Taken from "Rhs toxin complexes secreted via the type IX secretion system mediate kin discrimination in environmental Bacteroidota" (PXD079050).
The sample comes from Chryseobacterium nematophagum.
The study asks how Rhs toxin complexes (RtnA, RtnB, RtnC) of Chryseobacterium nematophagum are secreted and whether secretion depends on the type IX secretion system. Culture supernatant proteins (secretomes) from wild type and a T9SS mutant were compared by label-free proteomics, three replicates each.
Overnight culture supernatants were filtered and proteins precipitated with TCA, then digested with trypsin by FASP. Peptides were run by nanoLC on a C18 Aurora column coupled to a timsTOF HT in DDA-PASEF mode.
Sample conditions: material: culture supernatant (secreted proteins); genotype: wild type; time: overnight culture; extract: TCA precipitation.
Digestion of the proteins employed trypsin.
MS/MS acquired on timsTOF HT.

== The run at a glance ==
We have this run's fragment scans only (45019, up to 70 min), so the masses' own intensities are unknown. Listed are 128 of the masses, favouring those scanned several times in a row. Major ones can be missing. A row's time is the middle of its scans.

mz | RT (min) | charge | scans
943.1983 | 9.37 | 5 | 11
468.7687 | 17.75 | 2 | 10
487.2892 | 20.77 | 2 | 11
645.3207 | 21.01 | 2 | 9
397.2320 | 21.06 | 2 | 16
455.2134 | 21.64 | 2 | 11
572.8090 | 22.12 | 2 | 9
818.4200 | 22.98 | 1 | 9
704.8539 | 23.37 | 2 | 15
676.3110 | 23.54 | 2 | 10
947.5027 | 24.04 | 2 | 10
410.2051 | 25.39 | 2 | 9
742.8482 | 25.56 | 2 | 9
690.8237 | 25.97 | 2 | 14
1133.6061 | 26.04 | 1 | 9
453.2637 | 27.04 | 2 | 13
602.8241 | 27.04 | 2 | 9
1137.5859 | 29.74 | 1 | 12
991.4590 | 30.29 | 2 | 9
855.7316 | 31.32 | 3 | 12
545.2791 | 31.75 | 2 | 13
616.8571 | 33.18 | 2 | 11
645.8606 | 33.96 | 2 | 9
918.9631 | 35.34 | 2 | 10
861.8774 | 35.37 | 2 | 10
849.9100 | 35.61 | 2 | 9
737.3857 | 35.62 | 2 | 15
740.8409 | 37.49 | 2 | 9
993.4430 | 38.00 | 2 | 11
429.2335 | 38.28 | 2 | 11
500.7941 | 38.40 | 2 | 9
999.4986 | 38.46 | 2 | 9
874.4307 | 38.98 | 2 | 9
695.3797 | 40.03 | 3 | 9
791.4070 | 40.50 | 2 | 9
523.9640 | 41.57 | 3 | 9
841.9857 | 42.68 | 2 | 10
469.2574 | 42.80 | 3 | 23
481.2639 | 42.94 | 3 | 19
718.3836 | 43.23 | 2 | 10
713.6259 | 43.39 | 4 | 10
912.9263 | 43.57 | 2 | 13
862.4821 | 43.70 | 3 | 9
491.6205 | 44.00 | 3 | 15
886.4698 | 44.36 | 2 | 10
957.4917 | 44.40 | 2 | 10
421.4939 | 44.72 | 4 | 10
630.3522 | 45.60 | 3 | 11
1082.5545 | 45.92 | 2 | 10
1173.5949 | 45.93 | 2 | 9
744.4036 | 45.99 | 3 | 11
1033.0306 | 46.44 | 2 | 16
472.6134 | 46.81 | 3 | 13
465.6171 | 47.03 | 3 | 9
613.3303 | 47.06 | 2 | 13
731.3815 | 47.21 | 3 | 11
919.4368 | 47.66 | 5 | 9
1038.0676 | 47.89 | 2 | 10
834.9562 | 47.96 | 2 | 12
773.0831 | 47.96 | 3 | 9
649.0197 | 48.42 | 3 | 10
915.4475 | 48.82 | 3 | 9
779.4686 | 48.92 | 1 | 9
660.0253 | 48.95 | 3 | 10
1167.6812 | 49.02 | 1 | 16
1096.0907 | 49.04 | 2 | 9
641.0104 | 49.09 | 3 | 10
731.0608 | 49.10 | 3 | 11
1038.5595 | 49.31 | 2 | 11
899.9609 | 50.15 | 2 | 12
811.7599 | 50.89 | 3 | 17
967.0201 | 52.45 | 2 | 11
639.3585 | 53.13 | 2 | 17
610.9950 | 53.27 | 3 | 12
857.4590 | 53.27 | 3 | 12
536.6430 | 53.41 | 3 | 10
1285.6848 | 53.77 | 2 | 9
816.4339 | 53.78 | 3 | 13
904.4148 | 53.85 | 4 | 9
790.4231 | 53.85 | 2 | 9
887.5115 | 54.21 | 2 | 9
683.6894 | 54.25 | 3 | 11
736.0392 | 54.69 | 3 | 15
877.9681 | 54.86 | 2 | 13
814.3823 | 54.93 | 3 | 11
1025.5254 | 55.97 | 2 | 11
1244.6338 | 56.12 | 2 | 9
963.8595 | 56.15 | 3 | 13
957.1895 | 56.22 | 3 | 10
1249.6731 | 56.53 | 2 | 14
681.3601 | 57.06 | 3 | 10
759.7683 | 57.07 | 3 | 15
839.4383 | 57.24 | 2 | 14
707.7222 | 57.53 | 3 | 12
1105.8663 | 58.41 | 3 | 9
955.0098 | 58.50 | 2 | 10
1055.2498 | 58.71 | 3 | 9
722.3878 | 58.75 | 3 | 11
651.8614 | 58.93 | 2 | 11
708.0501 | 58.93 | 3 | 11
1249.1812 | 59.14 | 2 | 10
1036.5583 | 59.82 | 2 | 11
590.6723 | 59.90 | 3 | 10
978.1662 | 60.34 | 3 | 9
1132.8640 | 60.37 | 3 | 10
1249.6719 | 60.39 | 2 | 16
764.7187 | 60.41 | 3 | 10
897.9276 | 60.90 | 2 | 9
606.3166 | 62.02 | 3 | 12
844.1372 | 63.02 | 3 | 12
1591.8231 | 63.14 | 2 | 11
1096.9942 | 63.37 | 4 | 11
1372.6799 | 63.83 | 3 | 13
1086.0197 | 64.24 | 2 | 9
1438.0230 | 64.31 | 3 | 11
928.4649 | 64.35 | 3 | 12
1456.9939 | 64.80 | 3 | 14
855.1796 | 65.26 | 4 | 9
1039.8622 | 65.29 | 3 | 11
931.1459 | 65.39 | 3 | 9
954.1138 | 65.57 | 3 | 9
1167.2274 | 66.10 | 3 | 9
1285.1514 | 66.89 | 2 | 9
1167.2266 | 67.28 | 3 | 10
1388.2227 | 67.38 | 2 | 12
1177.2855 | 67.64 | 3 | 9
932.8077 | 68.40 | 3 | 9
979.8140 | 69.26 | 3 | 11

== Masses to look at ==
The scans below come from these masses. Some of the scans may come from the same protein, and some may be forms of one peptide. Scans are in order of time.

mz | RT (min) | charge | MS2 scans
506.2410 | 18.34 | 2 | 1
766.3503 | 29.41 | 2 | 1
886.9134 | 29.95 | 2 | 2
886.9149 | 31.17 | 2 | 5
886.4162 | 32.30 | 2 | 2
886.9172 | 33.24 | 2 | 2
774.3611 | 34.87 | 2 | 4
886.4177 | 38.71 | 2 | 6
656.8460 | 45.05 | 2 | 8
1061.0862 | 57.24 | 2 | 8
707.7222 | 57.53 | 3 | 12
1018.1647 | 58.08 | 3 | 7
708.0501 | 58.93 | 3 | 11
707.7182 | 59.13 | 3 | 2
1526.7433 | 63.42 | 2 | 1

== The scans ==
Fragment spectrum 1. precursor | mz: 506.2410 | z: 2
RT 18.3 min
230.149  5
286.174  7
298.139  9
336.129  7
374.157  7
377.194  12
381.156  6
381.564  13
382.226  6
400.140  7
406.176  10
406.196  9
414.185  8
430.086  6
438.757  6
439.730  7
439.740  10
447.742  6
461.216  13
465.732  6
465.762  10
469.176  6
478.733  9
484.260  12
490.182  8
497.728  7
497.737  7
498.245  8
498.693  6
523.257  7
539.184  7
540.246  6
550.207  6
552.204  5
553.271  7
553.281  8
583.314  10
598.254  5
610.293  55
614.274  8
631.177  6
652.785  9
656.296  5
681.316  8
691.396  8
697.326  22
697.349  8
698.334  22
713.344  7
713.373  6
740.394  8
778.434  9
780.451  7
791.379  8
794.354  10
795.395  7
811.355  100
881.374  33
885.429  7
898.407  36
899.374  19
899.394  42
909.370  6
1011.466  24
Interpreted peaks:
  553.271 y5
  610.293 y6 +G
  697.326 y7 +S
  811.355 y8 +N
  406.196 y8²⁺
  898.407 y9 +S
  794.354 y8-NH3
  881.374 y9-NH3
  298.139 b3-NH3
  497.737 precursor-NH3²⁺
Top hit: ISNSGSGYAR, probability 0.90
From: Uncharacterized protein (D1632_05035, A0A3M7LFH3)

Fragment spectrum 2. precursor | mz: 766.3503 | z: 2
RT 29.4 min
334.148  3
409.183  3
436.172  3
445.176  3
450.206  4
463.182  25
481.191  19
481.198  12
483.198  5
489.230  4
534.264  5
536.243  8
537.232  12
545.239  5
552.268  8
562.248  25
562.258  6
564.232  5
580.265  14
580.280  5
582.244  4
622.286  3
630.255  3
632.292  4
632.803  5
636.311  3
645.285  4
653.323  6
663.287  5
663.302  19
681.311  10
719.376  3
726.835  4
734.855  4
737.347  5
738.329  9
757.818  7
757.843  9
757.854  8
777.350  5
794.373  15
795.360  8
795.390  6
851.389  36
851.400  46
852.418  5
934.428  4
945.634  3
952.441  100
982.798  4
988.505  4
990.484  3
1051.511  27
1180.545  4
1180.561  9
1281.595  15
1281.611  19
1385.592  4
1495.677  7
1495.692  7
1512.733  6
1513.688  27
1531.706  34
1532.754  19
Interpreted peaks:
  450.206 y4
  537.232 y5 +S
  636.311 y6 +V
  737.347 y7 +T
  794.373 y8 +G
  851.389 y9 +G
  952.441 y10 +T
  1051.511 y11 +V
  1180.545 y12 +E
  1281.595 y13 +T
  481.191 b4
  580.265 b5 +V
  681.311 b6 +T
  738.329 b7 +G
  795.360 b8 +G
  1385.592 b14
  934.428 y10-H2O
  632.292 y13-H2O²⁺
  632.803 y13-NH3²⁺
  463.182 b4-H2O
  562.248 b5-H2O
  663.302 b6-H2O
  777.350 b8-H2O
  552.268 a5
  757.843 precursor-NH3²⁺
Top hit: SYTEVTGGTVSMDGK, probability 0.99
From: Uncharacterized protein (D1632_05035, A0A3M7LFH3)

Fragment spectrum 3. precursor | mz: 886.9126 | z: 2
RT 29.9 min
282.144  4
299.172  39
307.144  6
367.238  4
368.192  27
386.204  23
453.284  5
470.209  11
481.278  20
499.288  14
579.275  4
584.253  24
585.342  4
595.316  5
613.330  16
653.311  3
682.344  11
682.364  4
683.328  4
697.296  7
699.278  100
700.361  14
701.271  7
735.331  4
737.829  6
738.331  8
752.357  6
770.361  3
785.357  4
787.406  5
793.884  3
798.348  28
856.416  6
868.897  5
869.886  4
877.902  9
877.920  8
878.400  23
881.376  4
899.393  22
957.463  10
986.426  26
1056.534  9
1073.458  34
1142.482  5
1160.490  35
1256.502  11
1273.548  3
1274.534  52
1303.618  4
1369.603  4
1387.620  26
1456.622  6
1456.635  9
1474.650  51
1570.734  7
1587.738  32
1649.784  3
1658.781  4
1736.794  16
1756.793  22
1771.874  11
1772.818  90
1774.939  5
Interpreted peaks:
  307.144 y2 +C[Carbamidomethyl]K
  470.209 y3 +Y
  584.253 y4 +N
  699.278 y5 +N[Deamidated]
  798.348 y6 +V
  899.393 y7 +T
  986.426 y8 +S
  1073.458 y9 +S
  1160.490 y10 +S
  1274.534 y11 +N
  1387.620 y12 +L
  1474.650 y13 +S
  737.829 y13²⁺
  1587.738 y14 +I
  1658.781 y15 +A
  299.172 b3 +NAI
  386.204 b4 +S
  499.288 b5 +L
  613.330 b6 +N
  700.361 b7 +S
  1303.618 b13
  881.376 y7-H2O
  1142.482 y10-H2O
  1369.603 y12-H2O
  1456.635 y13-H2O
  282.144 b3-NH3
  368.192 b4-H2O
  481.278 b5-H2O
  595.316 b6-H2O
  770.361 b8-NH3
  856.416 b9-H2O
  957.463 b10-H2O
  1056.534 b11-H2O
  877.902 precursor-H2O²⁺
  878.400 precursor-NH3²⁺
  1772.818 precursor
  738.331 y13²⁺ iso1
Top hit: NAISLNSSSTVN[Deamidated]NYC[Carbamidomethyl]K, probability 0.90; NAISLNSSSTVNN[Deamidated]YC[Carbamidomethyl]K, probability 0.10
The site of the modification is ambiguous.
From: Uncharacterized protein (D1632_05035, A0A3M7LFH3)

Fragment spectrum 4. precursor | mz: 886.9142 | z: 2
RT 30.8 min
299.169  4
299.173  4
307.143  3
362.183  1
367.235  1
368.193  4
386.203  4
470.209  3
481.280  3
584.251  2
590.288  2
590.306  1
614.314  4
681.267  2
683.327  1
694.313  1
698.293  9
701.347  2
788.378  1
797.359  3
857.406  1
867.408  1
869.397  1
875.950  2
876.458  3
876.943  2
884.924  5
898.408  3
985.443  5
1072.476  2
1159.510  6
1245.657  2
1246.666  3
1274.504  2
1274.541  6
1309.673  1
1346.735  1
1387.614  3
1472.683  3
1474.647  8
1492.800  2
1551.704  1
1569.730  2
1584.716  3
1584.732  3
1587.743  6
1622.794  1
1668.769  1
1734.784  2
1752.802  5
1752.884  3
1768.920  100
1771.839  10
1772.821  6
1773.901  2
The same precursor as scan 3. A modification may sit on another residue here, which would move the fragments between the two sites. The peaks in common include that scan's b4, y2, y3, y4, y11, y12, y13 and y14.
Interpreted peaks:
  307.143 y2 +C[Carbamidomethyl]K
  470.209 y3 +Y
  584.251 y4 +N
  698.293 y5 +N
  797.359 y6 +V
  898.408 y7 +T
  985.443 y8 +S
  1072.476 y9 +S
  1159.510 y10 +S
  1274.541 y11 +N[Deamidated]
  1387.614 y12 +L
  694.313 y12²⁺
  1474.647 y13 +S
  1587.743 y14 +I
  299.173 b3 +NAI
  386.203 b4 +S
  614.314 b6 +LN[Deamidated]
  701.347 b7 +S
  788.378 b8 +S
  681.267 y5-NH3
  1569.730 y14-H2O
  368.193 b4-H2O
  481.280 b5-H2O
  683.327 b7-H2O
  857.406 b9-H2O
  1772.821 precursor
Top hit: NAISLN[Deamidated]SSSTVNNYC[Carbamidomethyl]K, probability 0.99
From: Uncharacterized protein (D1632_05035, A0A3M7LFH3)

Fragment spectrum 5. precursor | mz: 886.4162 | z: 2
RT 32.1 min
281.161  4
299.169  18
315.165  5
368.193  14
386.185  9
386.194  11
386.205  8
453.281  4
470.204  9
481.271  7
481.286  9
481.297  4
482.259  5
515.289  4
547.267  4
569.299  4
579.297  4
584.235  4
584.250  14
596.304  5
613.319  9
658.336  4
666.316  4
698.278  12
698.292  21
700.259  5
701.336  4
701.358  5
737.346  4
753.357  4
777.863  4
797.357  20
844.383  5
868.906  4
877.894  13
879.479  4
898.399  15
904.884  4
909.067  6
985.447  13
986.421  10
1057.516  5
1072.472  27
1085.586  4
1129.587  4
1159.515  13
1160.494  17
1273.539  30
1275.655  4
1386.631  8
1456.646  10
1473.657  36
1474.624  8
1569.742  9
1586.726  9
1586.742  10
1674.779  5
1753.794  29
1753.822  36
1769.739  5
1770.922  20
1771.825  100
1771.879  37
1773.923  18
Against scan 3, this peptide measures about 0.99 Da lighter. Recurring here: that scan's b3, b4, b6, y3 and y4. Shifted by that mass: that scan's y5 to 698.292, y6 to 797.357, y7 to 898.399, y8 to 985.447, y9 to 1072.472.
Interpreted peaks:
  470.204 y3 +YC[Carbamidomethyl]K
  584.250 y4 +N
  698.292 y5 +N
  797.357 y6 +V
  898.399 y7 +T
  985.447 y8 +S
  1072.472 y9 +S
  1159.515 y10 +S
  1273.539 y11 +N
  1386.631 y12 +L
  1473.657 y13 +S
  737.346 y13²⁺
  1586.742 y14 +I
  299.169 b3 +NAI
  386.205 b4 +S
  613.319 b6 +LN
  1456.646 y13-NH3
  1569.742 y14-NH3
  281.161 b3-H2O
  368.193 b4-H2O
  481.271 b5-H2O
  482.259 b5-NH3
  596.304 b6-NH3
  1057.516 b11-NH3
  877.894 precursor-NH3²⁺
  1771.825 precursor
  315.165 int(SLN)
Top hit: NAISLNSSSTVNNYC[Carbamidomethyl]K, probability 0.99
From: Uncharacterized protein (D1632_05035, A0A3M7LFH3)

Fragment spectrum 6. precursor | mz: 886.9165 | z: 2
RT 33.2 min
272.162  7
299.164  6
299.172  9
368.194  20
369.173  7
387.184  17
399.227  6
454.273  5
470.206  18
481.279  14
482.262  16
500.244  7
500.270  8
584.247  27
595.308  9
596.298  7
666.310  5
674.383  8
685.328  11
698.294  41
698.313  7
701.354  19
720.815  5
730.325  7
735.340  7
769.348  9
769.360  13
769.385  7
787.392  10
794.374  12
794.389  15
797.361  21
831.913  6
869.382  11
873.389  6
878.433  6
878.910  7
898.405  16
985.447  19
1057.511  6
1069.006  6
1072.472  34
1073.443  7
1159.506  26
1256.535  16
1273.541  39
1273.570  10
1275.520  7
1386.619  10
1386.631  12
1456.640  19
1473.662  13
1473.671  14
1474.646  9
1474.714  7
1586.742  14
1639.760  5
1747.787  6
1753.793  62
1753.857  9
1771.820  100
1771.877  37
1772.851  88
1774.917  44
Interpreted peaks:
  470.206 y3 +YC[Carbamidomethyl]K
  584.247 y4 +N
  698.294 y5 +N
  797.361 y6 +V
  898.405 y7 +T
  985.447 y8 +S
  1072.472 y9 +S
  1159.506 y10 +S
  1273.541 y11 +N
  1386.631 y12 +L
  1473.662 y13 +S
  1586.742 y14 +I
  299.172 b3 +NAI
  787.392 b8
  1256.535 y11-NH3
  1456.640 y13-NH3
  1639.760 y15-H2O
  368.194 b4-H2O
  369.173 b4-NH3
  481.279 b5-H2O
  482.262 b5-NH3
  596.298 b6-NH3
  769.385 b8-H2O
  1057.511 b11-NH3
  1771.820 precursor
  272.162 int(AIS)
Top hit: NAISLNSSSTVNNYC[Carbamidomethyl]K picked at isotope +1, probability 0.90
From: Uncharacterized protein (D1632_05035, A0A3M7LFH3)

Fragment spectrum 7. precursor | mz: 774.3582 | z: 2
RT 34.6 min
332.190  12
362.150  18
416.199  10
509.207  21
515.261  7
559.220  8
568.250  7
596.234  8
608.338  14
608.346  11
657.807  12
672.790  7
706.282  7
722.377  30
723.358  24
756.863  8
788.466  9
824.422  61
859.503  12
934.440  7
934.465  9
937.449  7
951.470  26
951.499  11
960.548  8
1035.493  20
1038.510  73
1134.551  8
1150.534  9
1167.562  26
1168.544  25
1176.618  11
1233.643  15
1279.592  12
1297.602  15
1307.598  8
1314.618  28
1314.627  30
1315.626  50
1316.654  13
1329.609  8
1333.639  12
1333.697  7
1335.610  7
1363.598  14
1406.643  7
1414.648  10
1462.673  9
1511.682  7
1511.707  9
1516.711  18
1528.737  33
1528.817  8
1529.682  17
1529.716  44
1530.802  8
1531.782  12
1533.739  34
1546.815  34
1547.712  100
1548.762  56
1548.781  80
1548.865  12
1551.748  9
Interpreted peaks:
  332.190 y3 +NAK
  608.338 y5 +YL
  723.358 y6 +N[Deamidated]
  824.422 y7 +T
  1168.544 y10 +ESQ
  1315.626 y11 +F
  509.207 b4
  596.234 b5 +S
  934.465 y8-H2O
  1150.534 y10-H2O
  1297.602 y11-H2O
  362.150 b3-H2O
  706.282 b6-H2O
Top hit: MTFESQTN[Deamidated]YLNAK, probability 0.60; MTFESQTNYLNAK picked at isotope +1, probability 0.35
From: Uncharacterized protein (D1632_05035, A0A3M7LFH3)

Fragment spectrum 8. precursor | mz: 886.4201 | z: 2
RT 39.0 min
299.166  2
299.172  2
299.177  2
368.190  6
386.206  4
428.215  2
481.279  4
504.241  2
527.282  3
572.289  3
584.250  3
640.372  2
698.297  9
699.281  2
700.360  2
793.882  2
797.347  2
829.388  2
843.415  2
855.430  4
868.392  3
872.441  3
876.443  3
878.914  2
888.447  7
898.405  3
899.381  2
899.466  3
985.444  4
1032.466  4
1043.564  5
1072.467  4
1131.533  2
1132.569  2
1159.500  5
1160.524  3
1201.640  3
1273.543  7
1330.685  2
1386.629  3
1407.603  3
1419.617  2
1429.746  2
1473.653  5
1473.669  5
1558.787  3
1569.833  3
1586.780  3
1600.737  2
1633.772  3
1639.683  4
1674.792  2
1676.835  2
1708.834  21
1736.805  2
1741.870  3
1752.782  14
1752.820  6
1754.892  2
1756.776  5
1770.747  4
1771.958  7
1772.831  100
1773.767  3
Same precursor as scan 5, but 7 min later. Shared peaks include that scan's y6, y7, y8, y9, y10, y11, y12 and y13.
Interpreted peaks:
  584.250 y4
  698.297 y5 +N
  797.347 y6 +V
  898.405 y7 +T
  985.444 y8 +S
  1072.467 y9 +S
  1159.500 y10 +S
  1273.543 y11 +N
  1386.629 y12 +L
  1473.669 y13 +S
  1586.780 y14 +I
  793.882 y14²⁺
  829.388 y15²⁺ +A
  299.172 b3 +NAI
  386.206 b4 +S
  700.360 b7 +LNS
  368.190 b4-H2O
  481.279 b5-H2O
Top hit: NAISLNSSSTVNNYC[Carbamidomethyl]K, probability 0.99
From: Uncharacterized protein (D1632_05035, A0A3M7LFH3)

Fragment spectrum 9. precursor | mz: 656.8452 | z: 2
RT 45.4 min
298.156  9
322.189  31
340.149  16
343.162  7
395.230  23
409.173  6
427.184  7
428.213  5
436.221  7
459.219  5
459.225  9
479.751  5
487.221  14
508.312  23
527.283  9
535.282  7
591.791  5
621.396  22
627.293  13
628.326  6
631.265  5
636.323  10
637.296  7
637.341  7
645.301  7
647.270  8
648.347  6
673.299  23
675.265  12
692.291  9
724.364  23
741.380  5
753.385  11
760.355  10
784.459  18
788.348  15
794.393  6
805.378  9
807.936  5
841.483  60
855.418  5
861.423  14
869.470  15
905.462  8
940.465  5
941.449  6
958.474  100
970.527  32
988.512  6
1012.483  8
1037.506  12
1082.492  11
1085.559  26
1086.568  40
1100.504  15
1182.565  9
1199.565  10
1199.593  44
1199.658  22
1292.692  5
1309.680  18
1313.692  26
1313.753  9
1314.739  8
Interpreted peaks:
  395.230 y3 +FTK
  508.312 y4 +I
  621.396 y5 +L
  784.459 y6 +Y
  841.483 y7 +G
  970.527 y8 +E
  1085.559 y9 +N[Deamidated]
  1199.593 y10 +N
  343.162 b3 +LNN[Deamidated]
  692.291 b6 +EGY
  805.378 b7 +L
  1182.565 y10-NH3
  591.791 y10-NH3²⁺
  675.265 b6-NH3
  788.348 b7-NH3
Top hit: LNN[Deamidated]EGYLIFTK, probability 0.85; LN[Deamidated]NEGYLIFTK, probability 0.10
The site of the modification is ambiguous.
From: Uncharacterized protein (D1632_05035, A0A3M7LFH3)

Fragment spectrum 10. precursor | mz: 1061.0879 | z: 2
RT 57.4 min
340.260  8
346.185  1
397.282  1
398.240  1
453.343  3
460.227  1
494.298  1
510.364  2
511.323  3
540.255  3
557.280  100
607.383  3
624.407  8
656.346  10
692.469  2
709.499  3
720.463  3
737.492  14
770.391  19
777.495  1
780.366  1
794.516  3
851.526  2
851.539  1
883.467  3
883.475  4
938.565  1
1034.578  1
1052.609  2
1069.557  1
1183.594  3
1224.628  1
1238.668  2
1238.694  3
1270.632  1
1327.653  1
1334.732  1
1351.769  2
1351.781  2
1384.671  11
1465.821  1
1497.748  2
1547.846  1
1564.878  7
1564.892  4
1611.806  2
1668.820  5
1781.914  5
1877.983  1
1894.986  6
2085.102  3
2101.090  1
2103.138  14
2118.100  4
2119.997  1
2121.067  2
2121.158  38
Interpreted peaks:
  346.185 y3 +NGR
  460.227 y4 +N
  557.280 y5 +P
  656.346 y6 +V
  770.391 y7 +N
  883.475 y8 +I
  1069.557 y9 +W
  1183.594 y10 +N
  1270.632 y11 +S
  1327.653 y12 +G
  1384.671 y13 +G
  1497.748 y14 +L
  1611.806 y15 +N
  1668.820 y16 +G
  1781.914 y17 +L
  1894.986 y18 +I
  340.260 b3 +III
  453.343 b4 +L
  510.364 b5 +G
  624.407 b6 +N
  737.492 b7 +L
  794.516 b8 +G
  851.539 b9 +G
  938.565 b10 +S
  1052.609 b11 +N
  1238.694 b12 +W
  1351.769 b13 +I
  1465.821 b14 +N
  1564.878 b15 +V
  540.255 y5-NH3
  1877.983 y18-NH3
  607.383 b6-NH3
  720.463 b7-NH3
  777.495 b8-NH3
  1334.732 b13-NH3
  1547.846 b15-NH3
  709.499 a7
  2121.158 precursor
  397.282 int(IILG)
  398.240 int(ILGN)
Top hit: IIILGNLGGSNWINVPNNGR, probability 0.99
From: Uncharacterized protein (D1632_05035, A0A3M7LFH3)

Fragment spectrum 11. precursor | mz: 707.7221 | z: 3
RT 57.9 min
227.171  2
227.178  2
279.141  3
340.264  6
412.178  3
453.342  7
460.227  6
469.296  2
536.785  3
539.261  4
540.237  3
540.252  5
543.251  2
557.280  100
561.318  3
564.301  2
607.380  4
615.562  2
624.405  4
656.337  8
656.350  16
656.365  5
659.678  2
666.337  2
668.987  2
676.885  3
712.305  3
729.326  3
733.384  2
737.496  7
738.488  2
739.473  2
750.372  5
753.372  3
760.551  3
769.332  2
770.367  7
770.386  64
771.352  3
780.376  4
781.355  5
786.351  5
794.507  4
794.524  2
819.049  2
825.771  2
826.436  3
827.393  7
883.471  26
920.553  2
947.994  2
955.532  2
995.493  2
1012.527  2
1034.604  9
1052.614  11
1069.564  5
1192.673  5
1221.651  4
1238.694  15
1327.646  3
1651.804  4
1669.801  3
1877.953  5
Same neutral mass as scan 10, in a different charge state. The peaks in common include that scan's b12, y4, y5, y6, y7, y8, y9 and y12.
Interpreted peaks:
  460.227 y4
  557.280 y5 +P
  279.141 y5²⁺
  656.350 y6 +V
  770.386 y7 +N
  883.471 y8 +I
  1069.564 y9 +W
  1327.646 y12 +GSN
  947.994 y18²⁺
  227.178 b2 +II
  340.264 b3 +I
  453.342 b4 +L
  624.405 b6 +GN
  737.496 b7 +L
  794.507 b8 +G
  1052.614 b11 +GSN
  1238.694 b12 +W
  540.252 y5-NH3
  753.372 y7-NH3
  1651.804 y16-NH3
  1877.953 y18-NH3
  607.380 b6-NH3
  920.553 b10-H2O
  1034.604 b11-H2O
  1221.651 b12-NH3
Top hit: IIILGNLGGSNWINVPNNGR, probability 0.99
From: Uncharacterized protein (D1632_05035, A0A3M7LFH3)

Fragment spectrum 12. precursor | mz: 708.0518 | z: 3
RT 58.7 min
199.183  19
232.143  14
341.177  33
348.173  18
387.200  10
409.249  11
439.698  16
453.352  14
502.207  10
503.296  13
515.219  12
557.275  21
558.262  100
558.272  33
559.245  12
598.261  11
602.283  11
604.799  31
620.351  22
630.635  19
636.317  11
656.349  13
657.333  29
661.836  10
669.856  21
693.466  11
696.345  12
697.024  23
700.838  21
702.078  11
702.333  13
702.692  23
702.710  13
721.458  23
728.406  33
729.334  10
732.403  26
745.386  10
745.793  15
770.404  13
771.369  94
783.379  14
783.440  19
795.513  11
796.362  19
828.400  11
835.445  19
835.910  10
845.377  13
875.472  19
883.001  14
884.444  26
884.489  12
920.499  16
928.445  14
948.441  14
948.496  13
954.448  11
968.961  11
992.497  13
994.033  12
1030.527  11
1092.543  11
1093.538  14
Compared with scan 10, this peptide measures about 0.97 Da heavier. Recurring here: that scan's b4. Shifted by that mass: scan 10's y5 to 558.262, y6 to 657.333, y7 to 771.369, y8 to 884.444.
Interpreted peaks:
  232.143 y2 +GR
  558.262 y5 +PNN[Deamidated]
  657.333 y6 +V
  771.369 y7 +N
  884.444 y8 +I
  636.317 y11²⁺ +SNW
  948.496 y18²⁺
  453.352 b4
  199.183 a2
Top hit: IIILGNLGGSNWINVPNN[Deamidated]GR, probability 0.75; something else, probability 0.25
From: Uncharacterized protein (D1632_05035, A0A3M7LFH3), if the peptide is right

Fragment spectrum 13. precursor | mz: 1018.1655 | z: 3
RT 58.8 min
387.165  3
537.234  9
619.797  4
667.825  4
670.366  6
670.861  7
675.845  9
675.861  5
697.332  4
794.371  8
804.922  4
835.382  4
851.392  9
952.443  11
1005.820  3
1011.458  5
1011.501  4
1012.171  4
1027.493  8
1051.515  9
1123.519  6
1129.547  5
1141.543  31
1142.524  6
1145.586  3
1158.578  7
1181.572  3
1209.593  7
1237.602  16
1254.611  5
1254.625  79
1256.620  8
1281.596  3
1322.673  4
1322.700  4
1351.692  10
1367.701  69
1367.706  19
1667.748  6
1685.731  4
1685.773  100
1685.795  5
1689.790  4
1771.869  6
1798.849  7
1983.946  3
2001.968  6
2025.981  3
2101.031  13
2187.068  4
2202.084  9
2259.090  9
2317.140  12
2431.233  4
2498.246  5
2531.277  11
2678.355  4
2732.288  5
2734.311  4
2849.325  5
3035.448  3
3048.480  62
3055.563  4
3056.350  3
Against scan 2, this peptide measures about 1520.79 Da heavier. The peaks in common include that scan's y5, y8, y9, y10, y11 and y13. Shifted by that mass: scan 2's b4 to 2001.968 (b19 here), b5 to 2101.031 (b20 here), b6 to 2202.084 (b21 here), b7 to 2259.090 (b22 here).
Interpreted peaks:
  537.234 y5
  794.371 y8 +GTV
  851.392 y9 +G
  952.443 y10 +T
  1051.515 y11 +V
  1281.596 y13 +TE
  1685.773 y17
  1798.849 y18 +I
  2025.981 y20 +NL
  1027.493 b10
  1141.543 b11 +N
  1254.625 b12 +L
  1367.706 b13 +I
  1771.869 b17
  2001.968 b19 +TE
  2101.031 b20 +V
  2202.084 b21 +T
  2259.090 b22 +G
  1158.578 b23²⁺ +G
  2734.311 b27
  2849.325 b28 +D
  1667.748 y17-H2O
  1123.519 b11-H2O
  1237.602 b12-NH3
  675.845 b13-NH3²⁺
  1983.946 b19-H2O
  2498.246 b25-H2O
Top hit: GFHINSSGNLNLIPGSYTEVTGGTVSMDGK, probability 0.90
From: Uncharacterized protein (D1632_05035, A0A3M7LFH3)

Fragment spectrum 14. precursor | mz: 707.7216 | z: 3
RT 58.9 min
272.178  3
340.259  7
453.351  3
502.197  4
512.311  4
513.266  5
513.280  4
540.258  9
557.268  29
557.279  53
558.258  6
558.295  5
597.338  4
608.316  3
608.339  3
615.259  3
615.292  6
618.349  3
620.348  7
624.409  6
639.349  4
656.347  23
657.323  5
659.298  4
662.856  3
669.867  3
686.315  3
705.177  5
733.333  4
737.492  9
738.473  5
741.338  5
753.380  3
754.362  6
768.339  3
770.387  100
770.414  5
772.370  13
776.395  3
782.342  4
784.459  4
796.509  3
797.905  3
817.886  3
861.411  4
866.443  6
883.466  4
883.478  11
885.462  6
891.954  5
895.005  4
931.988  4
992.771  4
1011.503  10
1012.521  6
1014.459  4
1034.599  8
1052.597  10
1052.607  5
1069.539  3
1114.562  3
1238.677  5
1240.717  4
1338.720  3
The same precursor as scan 11. Recurring here: that scan's b6, b7, b11, b12, y5, y6, y7 and y8.
Interpreted peaks:
  557.279 y5
  656.347 y6 +V
  770.387 y7 +N
  883.478 y8 +I
  1069.539 y9 +W
  340.259 b3 +III
  453.351 b4 +L
  624.409 b6 +GN
  737.492 b7 +L
  1052.607 b11
  1238.677 b12 +W
  540.258 y5-NH3
  866.443 y8-NH3
  1034.599 b11-H2O
  513.280 int(WINV)
Top hit: IIILGNLGGSNWINVPNNGR, probability 0.90
From: Uncharacterized protein (D1632_05035, A0A3M7LFH3)

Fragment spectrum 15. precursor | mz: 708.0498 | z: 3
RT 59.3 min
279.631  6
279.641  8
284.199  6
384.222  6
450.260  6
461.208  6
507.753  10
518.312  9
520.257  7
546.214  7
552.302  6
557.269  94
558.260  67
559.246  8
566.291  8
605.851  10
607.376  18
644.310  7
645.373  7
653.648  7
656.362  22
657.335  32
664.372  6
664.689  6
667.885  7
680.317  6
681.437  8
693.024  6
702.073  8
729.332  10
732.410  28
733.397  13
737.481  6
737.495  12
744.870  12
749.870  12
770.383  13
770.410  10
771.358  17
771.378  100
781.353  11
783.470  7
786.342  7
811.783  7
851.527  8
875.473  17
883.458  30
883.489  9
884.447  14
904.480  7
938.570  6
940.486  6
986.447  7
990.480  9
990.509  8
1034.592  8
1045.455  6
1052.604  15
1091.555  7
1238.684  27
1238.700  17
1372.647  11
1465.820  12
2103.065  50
Relative to scan 10, this peptide measures about 0.97 Da heavier. The peaks in common include that scan's b7, b9, b10, b11, b12 and b14. Shifted by that mass: scan 10's y8 to 884.447.
Interpreted peaks:
  461.208 y4
  558.260 y5 +P
  279.631 y5²⁺
  657.335 y6 +V
  771.378 y7 +N
  884.447 y8 +I
  749.870 y14²⁺
  737.495 b7
  851.527 b9 +GG
  938.570 b10 +S
  1052.604 b11 +N
  1238.684 b12 +W
  1465.820 b14 +IN
  607.376 b6-NH3
  1034.592 b11-H2O
Top hit: IIILGNLGGSNWINVPNN[Deamidated]GR, probability 0.80; IIILGNLGGSNWINVPN[Deamidated]NGR, probability 0.15
The site of the modification is ambiguous.
From: Uncharacterized protein (D1632_05035, A0A3M7LFH3)

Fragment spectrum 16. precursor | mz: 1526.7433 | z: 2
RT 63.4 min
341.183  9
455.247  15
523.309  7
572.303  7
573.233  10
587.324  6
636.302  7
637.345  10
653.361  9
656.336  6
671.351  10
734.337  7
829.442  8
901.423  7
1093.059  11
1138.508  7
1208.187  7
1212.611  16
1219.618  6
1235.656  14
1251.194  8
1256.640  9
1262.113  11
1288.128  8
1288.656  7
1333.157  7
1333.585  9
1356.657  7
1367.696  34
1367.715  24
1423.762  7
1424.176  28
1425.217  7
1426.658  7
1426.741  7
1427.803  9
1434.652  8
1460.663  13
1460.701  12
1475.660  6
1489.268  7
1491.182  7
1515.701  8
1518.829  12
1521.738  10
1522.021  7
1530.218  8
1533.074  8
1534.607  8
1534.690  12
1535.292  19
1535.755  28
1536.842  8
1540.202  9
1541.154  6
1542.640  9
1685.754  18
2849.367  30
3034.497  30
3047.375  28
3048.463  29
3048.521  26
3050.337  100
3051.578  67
The same neutral mass as scan 13, at another charge, but 5 min later. Recurring here: scan 13's b13, b28 and y17.
Interpreted peaks:
  636.302 y6
  1685.754 y17
  455.247 b4
  1367.715 b13
  1367.696 b27²⁺
  2849.367 b28 +D
  1426.658 y14-H2O
  1093.059 b21-NH3²⁺
Top hit: GFHINSSGNLNLIPGSYTEVTGGTVSMDGK, probability 0.60; something else, probability 0.40
From: Uncharacterized protein (D1632_05035, A0A3M7LFH3), if the peptide is right

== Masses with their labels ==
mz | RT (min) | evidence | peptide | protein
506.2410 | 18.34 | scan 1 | ISNSGSGYAR | Uncharacterized protein (A0A3M7LFH3)
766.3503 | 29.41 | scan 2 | SYTEVTGGTVSMDGK | Uncharacterized protein (A0A3M7LFH3)
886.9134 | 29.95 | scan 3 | NAISLNSSSTVN[Deamidated]NYC[Carbamidomethyl]K (site uncertain) | Uncharacterized protein (A0A3M7LFH3)
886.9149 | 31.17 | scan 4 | NAISLN[Deamidated]SSSTVNNYC[Carbamidomethyl]K | Uncharacterized protein (A0A3M7LFH3)
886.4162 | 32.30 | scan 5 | NAISLNSSSTVNNYC[Carbamidomethyl]K | Uncharacterized protein (A0A3M7LFH3)
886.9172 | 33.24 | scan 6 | NAISLNSSSTVNNYC[Carbamidomethyl]K picked at isotope +1 | Uncharacterized protein (A0A3M7LFH3)
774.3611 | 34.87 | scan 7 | MTFESQTN[Deamidated]YLNAK (modification uncertain) | Uncharacterized protein (A0A3M7LFH3)
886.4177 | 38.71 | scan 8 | NAISLNSSSTVNNYC[Carbamidomethyl]K | Uncharacterized protein (A0A3M7LFH3)
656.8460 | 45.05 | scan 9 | LNN[Deamidated]EGYLIFTK (site uncertain) | Uncharacterized protein (A0A3M7LFH3)
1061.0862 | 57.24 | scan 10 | IIILGNLGGSNWINVPNNGR | Uncharacterized protein (A0A3M7LFH3)
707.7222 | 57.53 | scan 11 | IIILGNLGGSNWINVPNNGR | Uncharacterized protein (A0A3M7LFH3)
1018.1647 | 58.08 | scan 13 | GFHINSSGNLNLIPGSYTEVTGGTVSMDGK | Uncharacterized protein (A0A3M7LFH3)
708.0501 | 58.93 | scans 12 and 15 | IIILGNLGGSNWINVPNN[Deamidated]GR (site uncertain) | Uncharacterized protein (A0A3M7LFH3)
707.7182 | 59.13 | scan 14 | IIILGNLGGSNWINVPNNGR | Uncharacterized protein (A0A3M7LFH3)
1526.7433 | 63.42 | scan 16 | GFHINSSGNLNLIPGSYTEVTGGTVSMDGK (uncertain) | Uncharacterized protein (A0A3M7LFH3), if the peptide is right

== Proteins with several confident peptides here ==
- Scans 1, 2, 3, 4, 5, 6, 7, 8, 9, 10, 11, 13, 14 and 15: 7 peptides of Uncharacterized protein (D1632_05035, A0A3M7LFH3). These scans cover residues 183-202 and 252-331 of its 733 residues. Scans 12 and 16 may belong here too.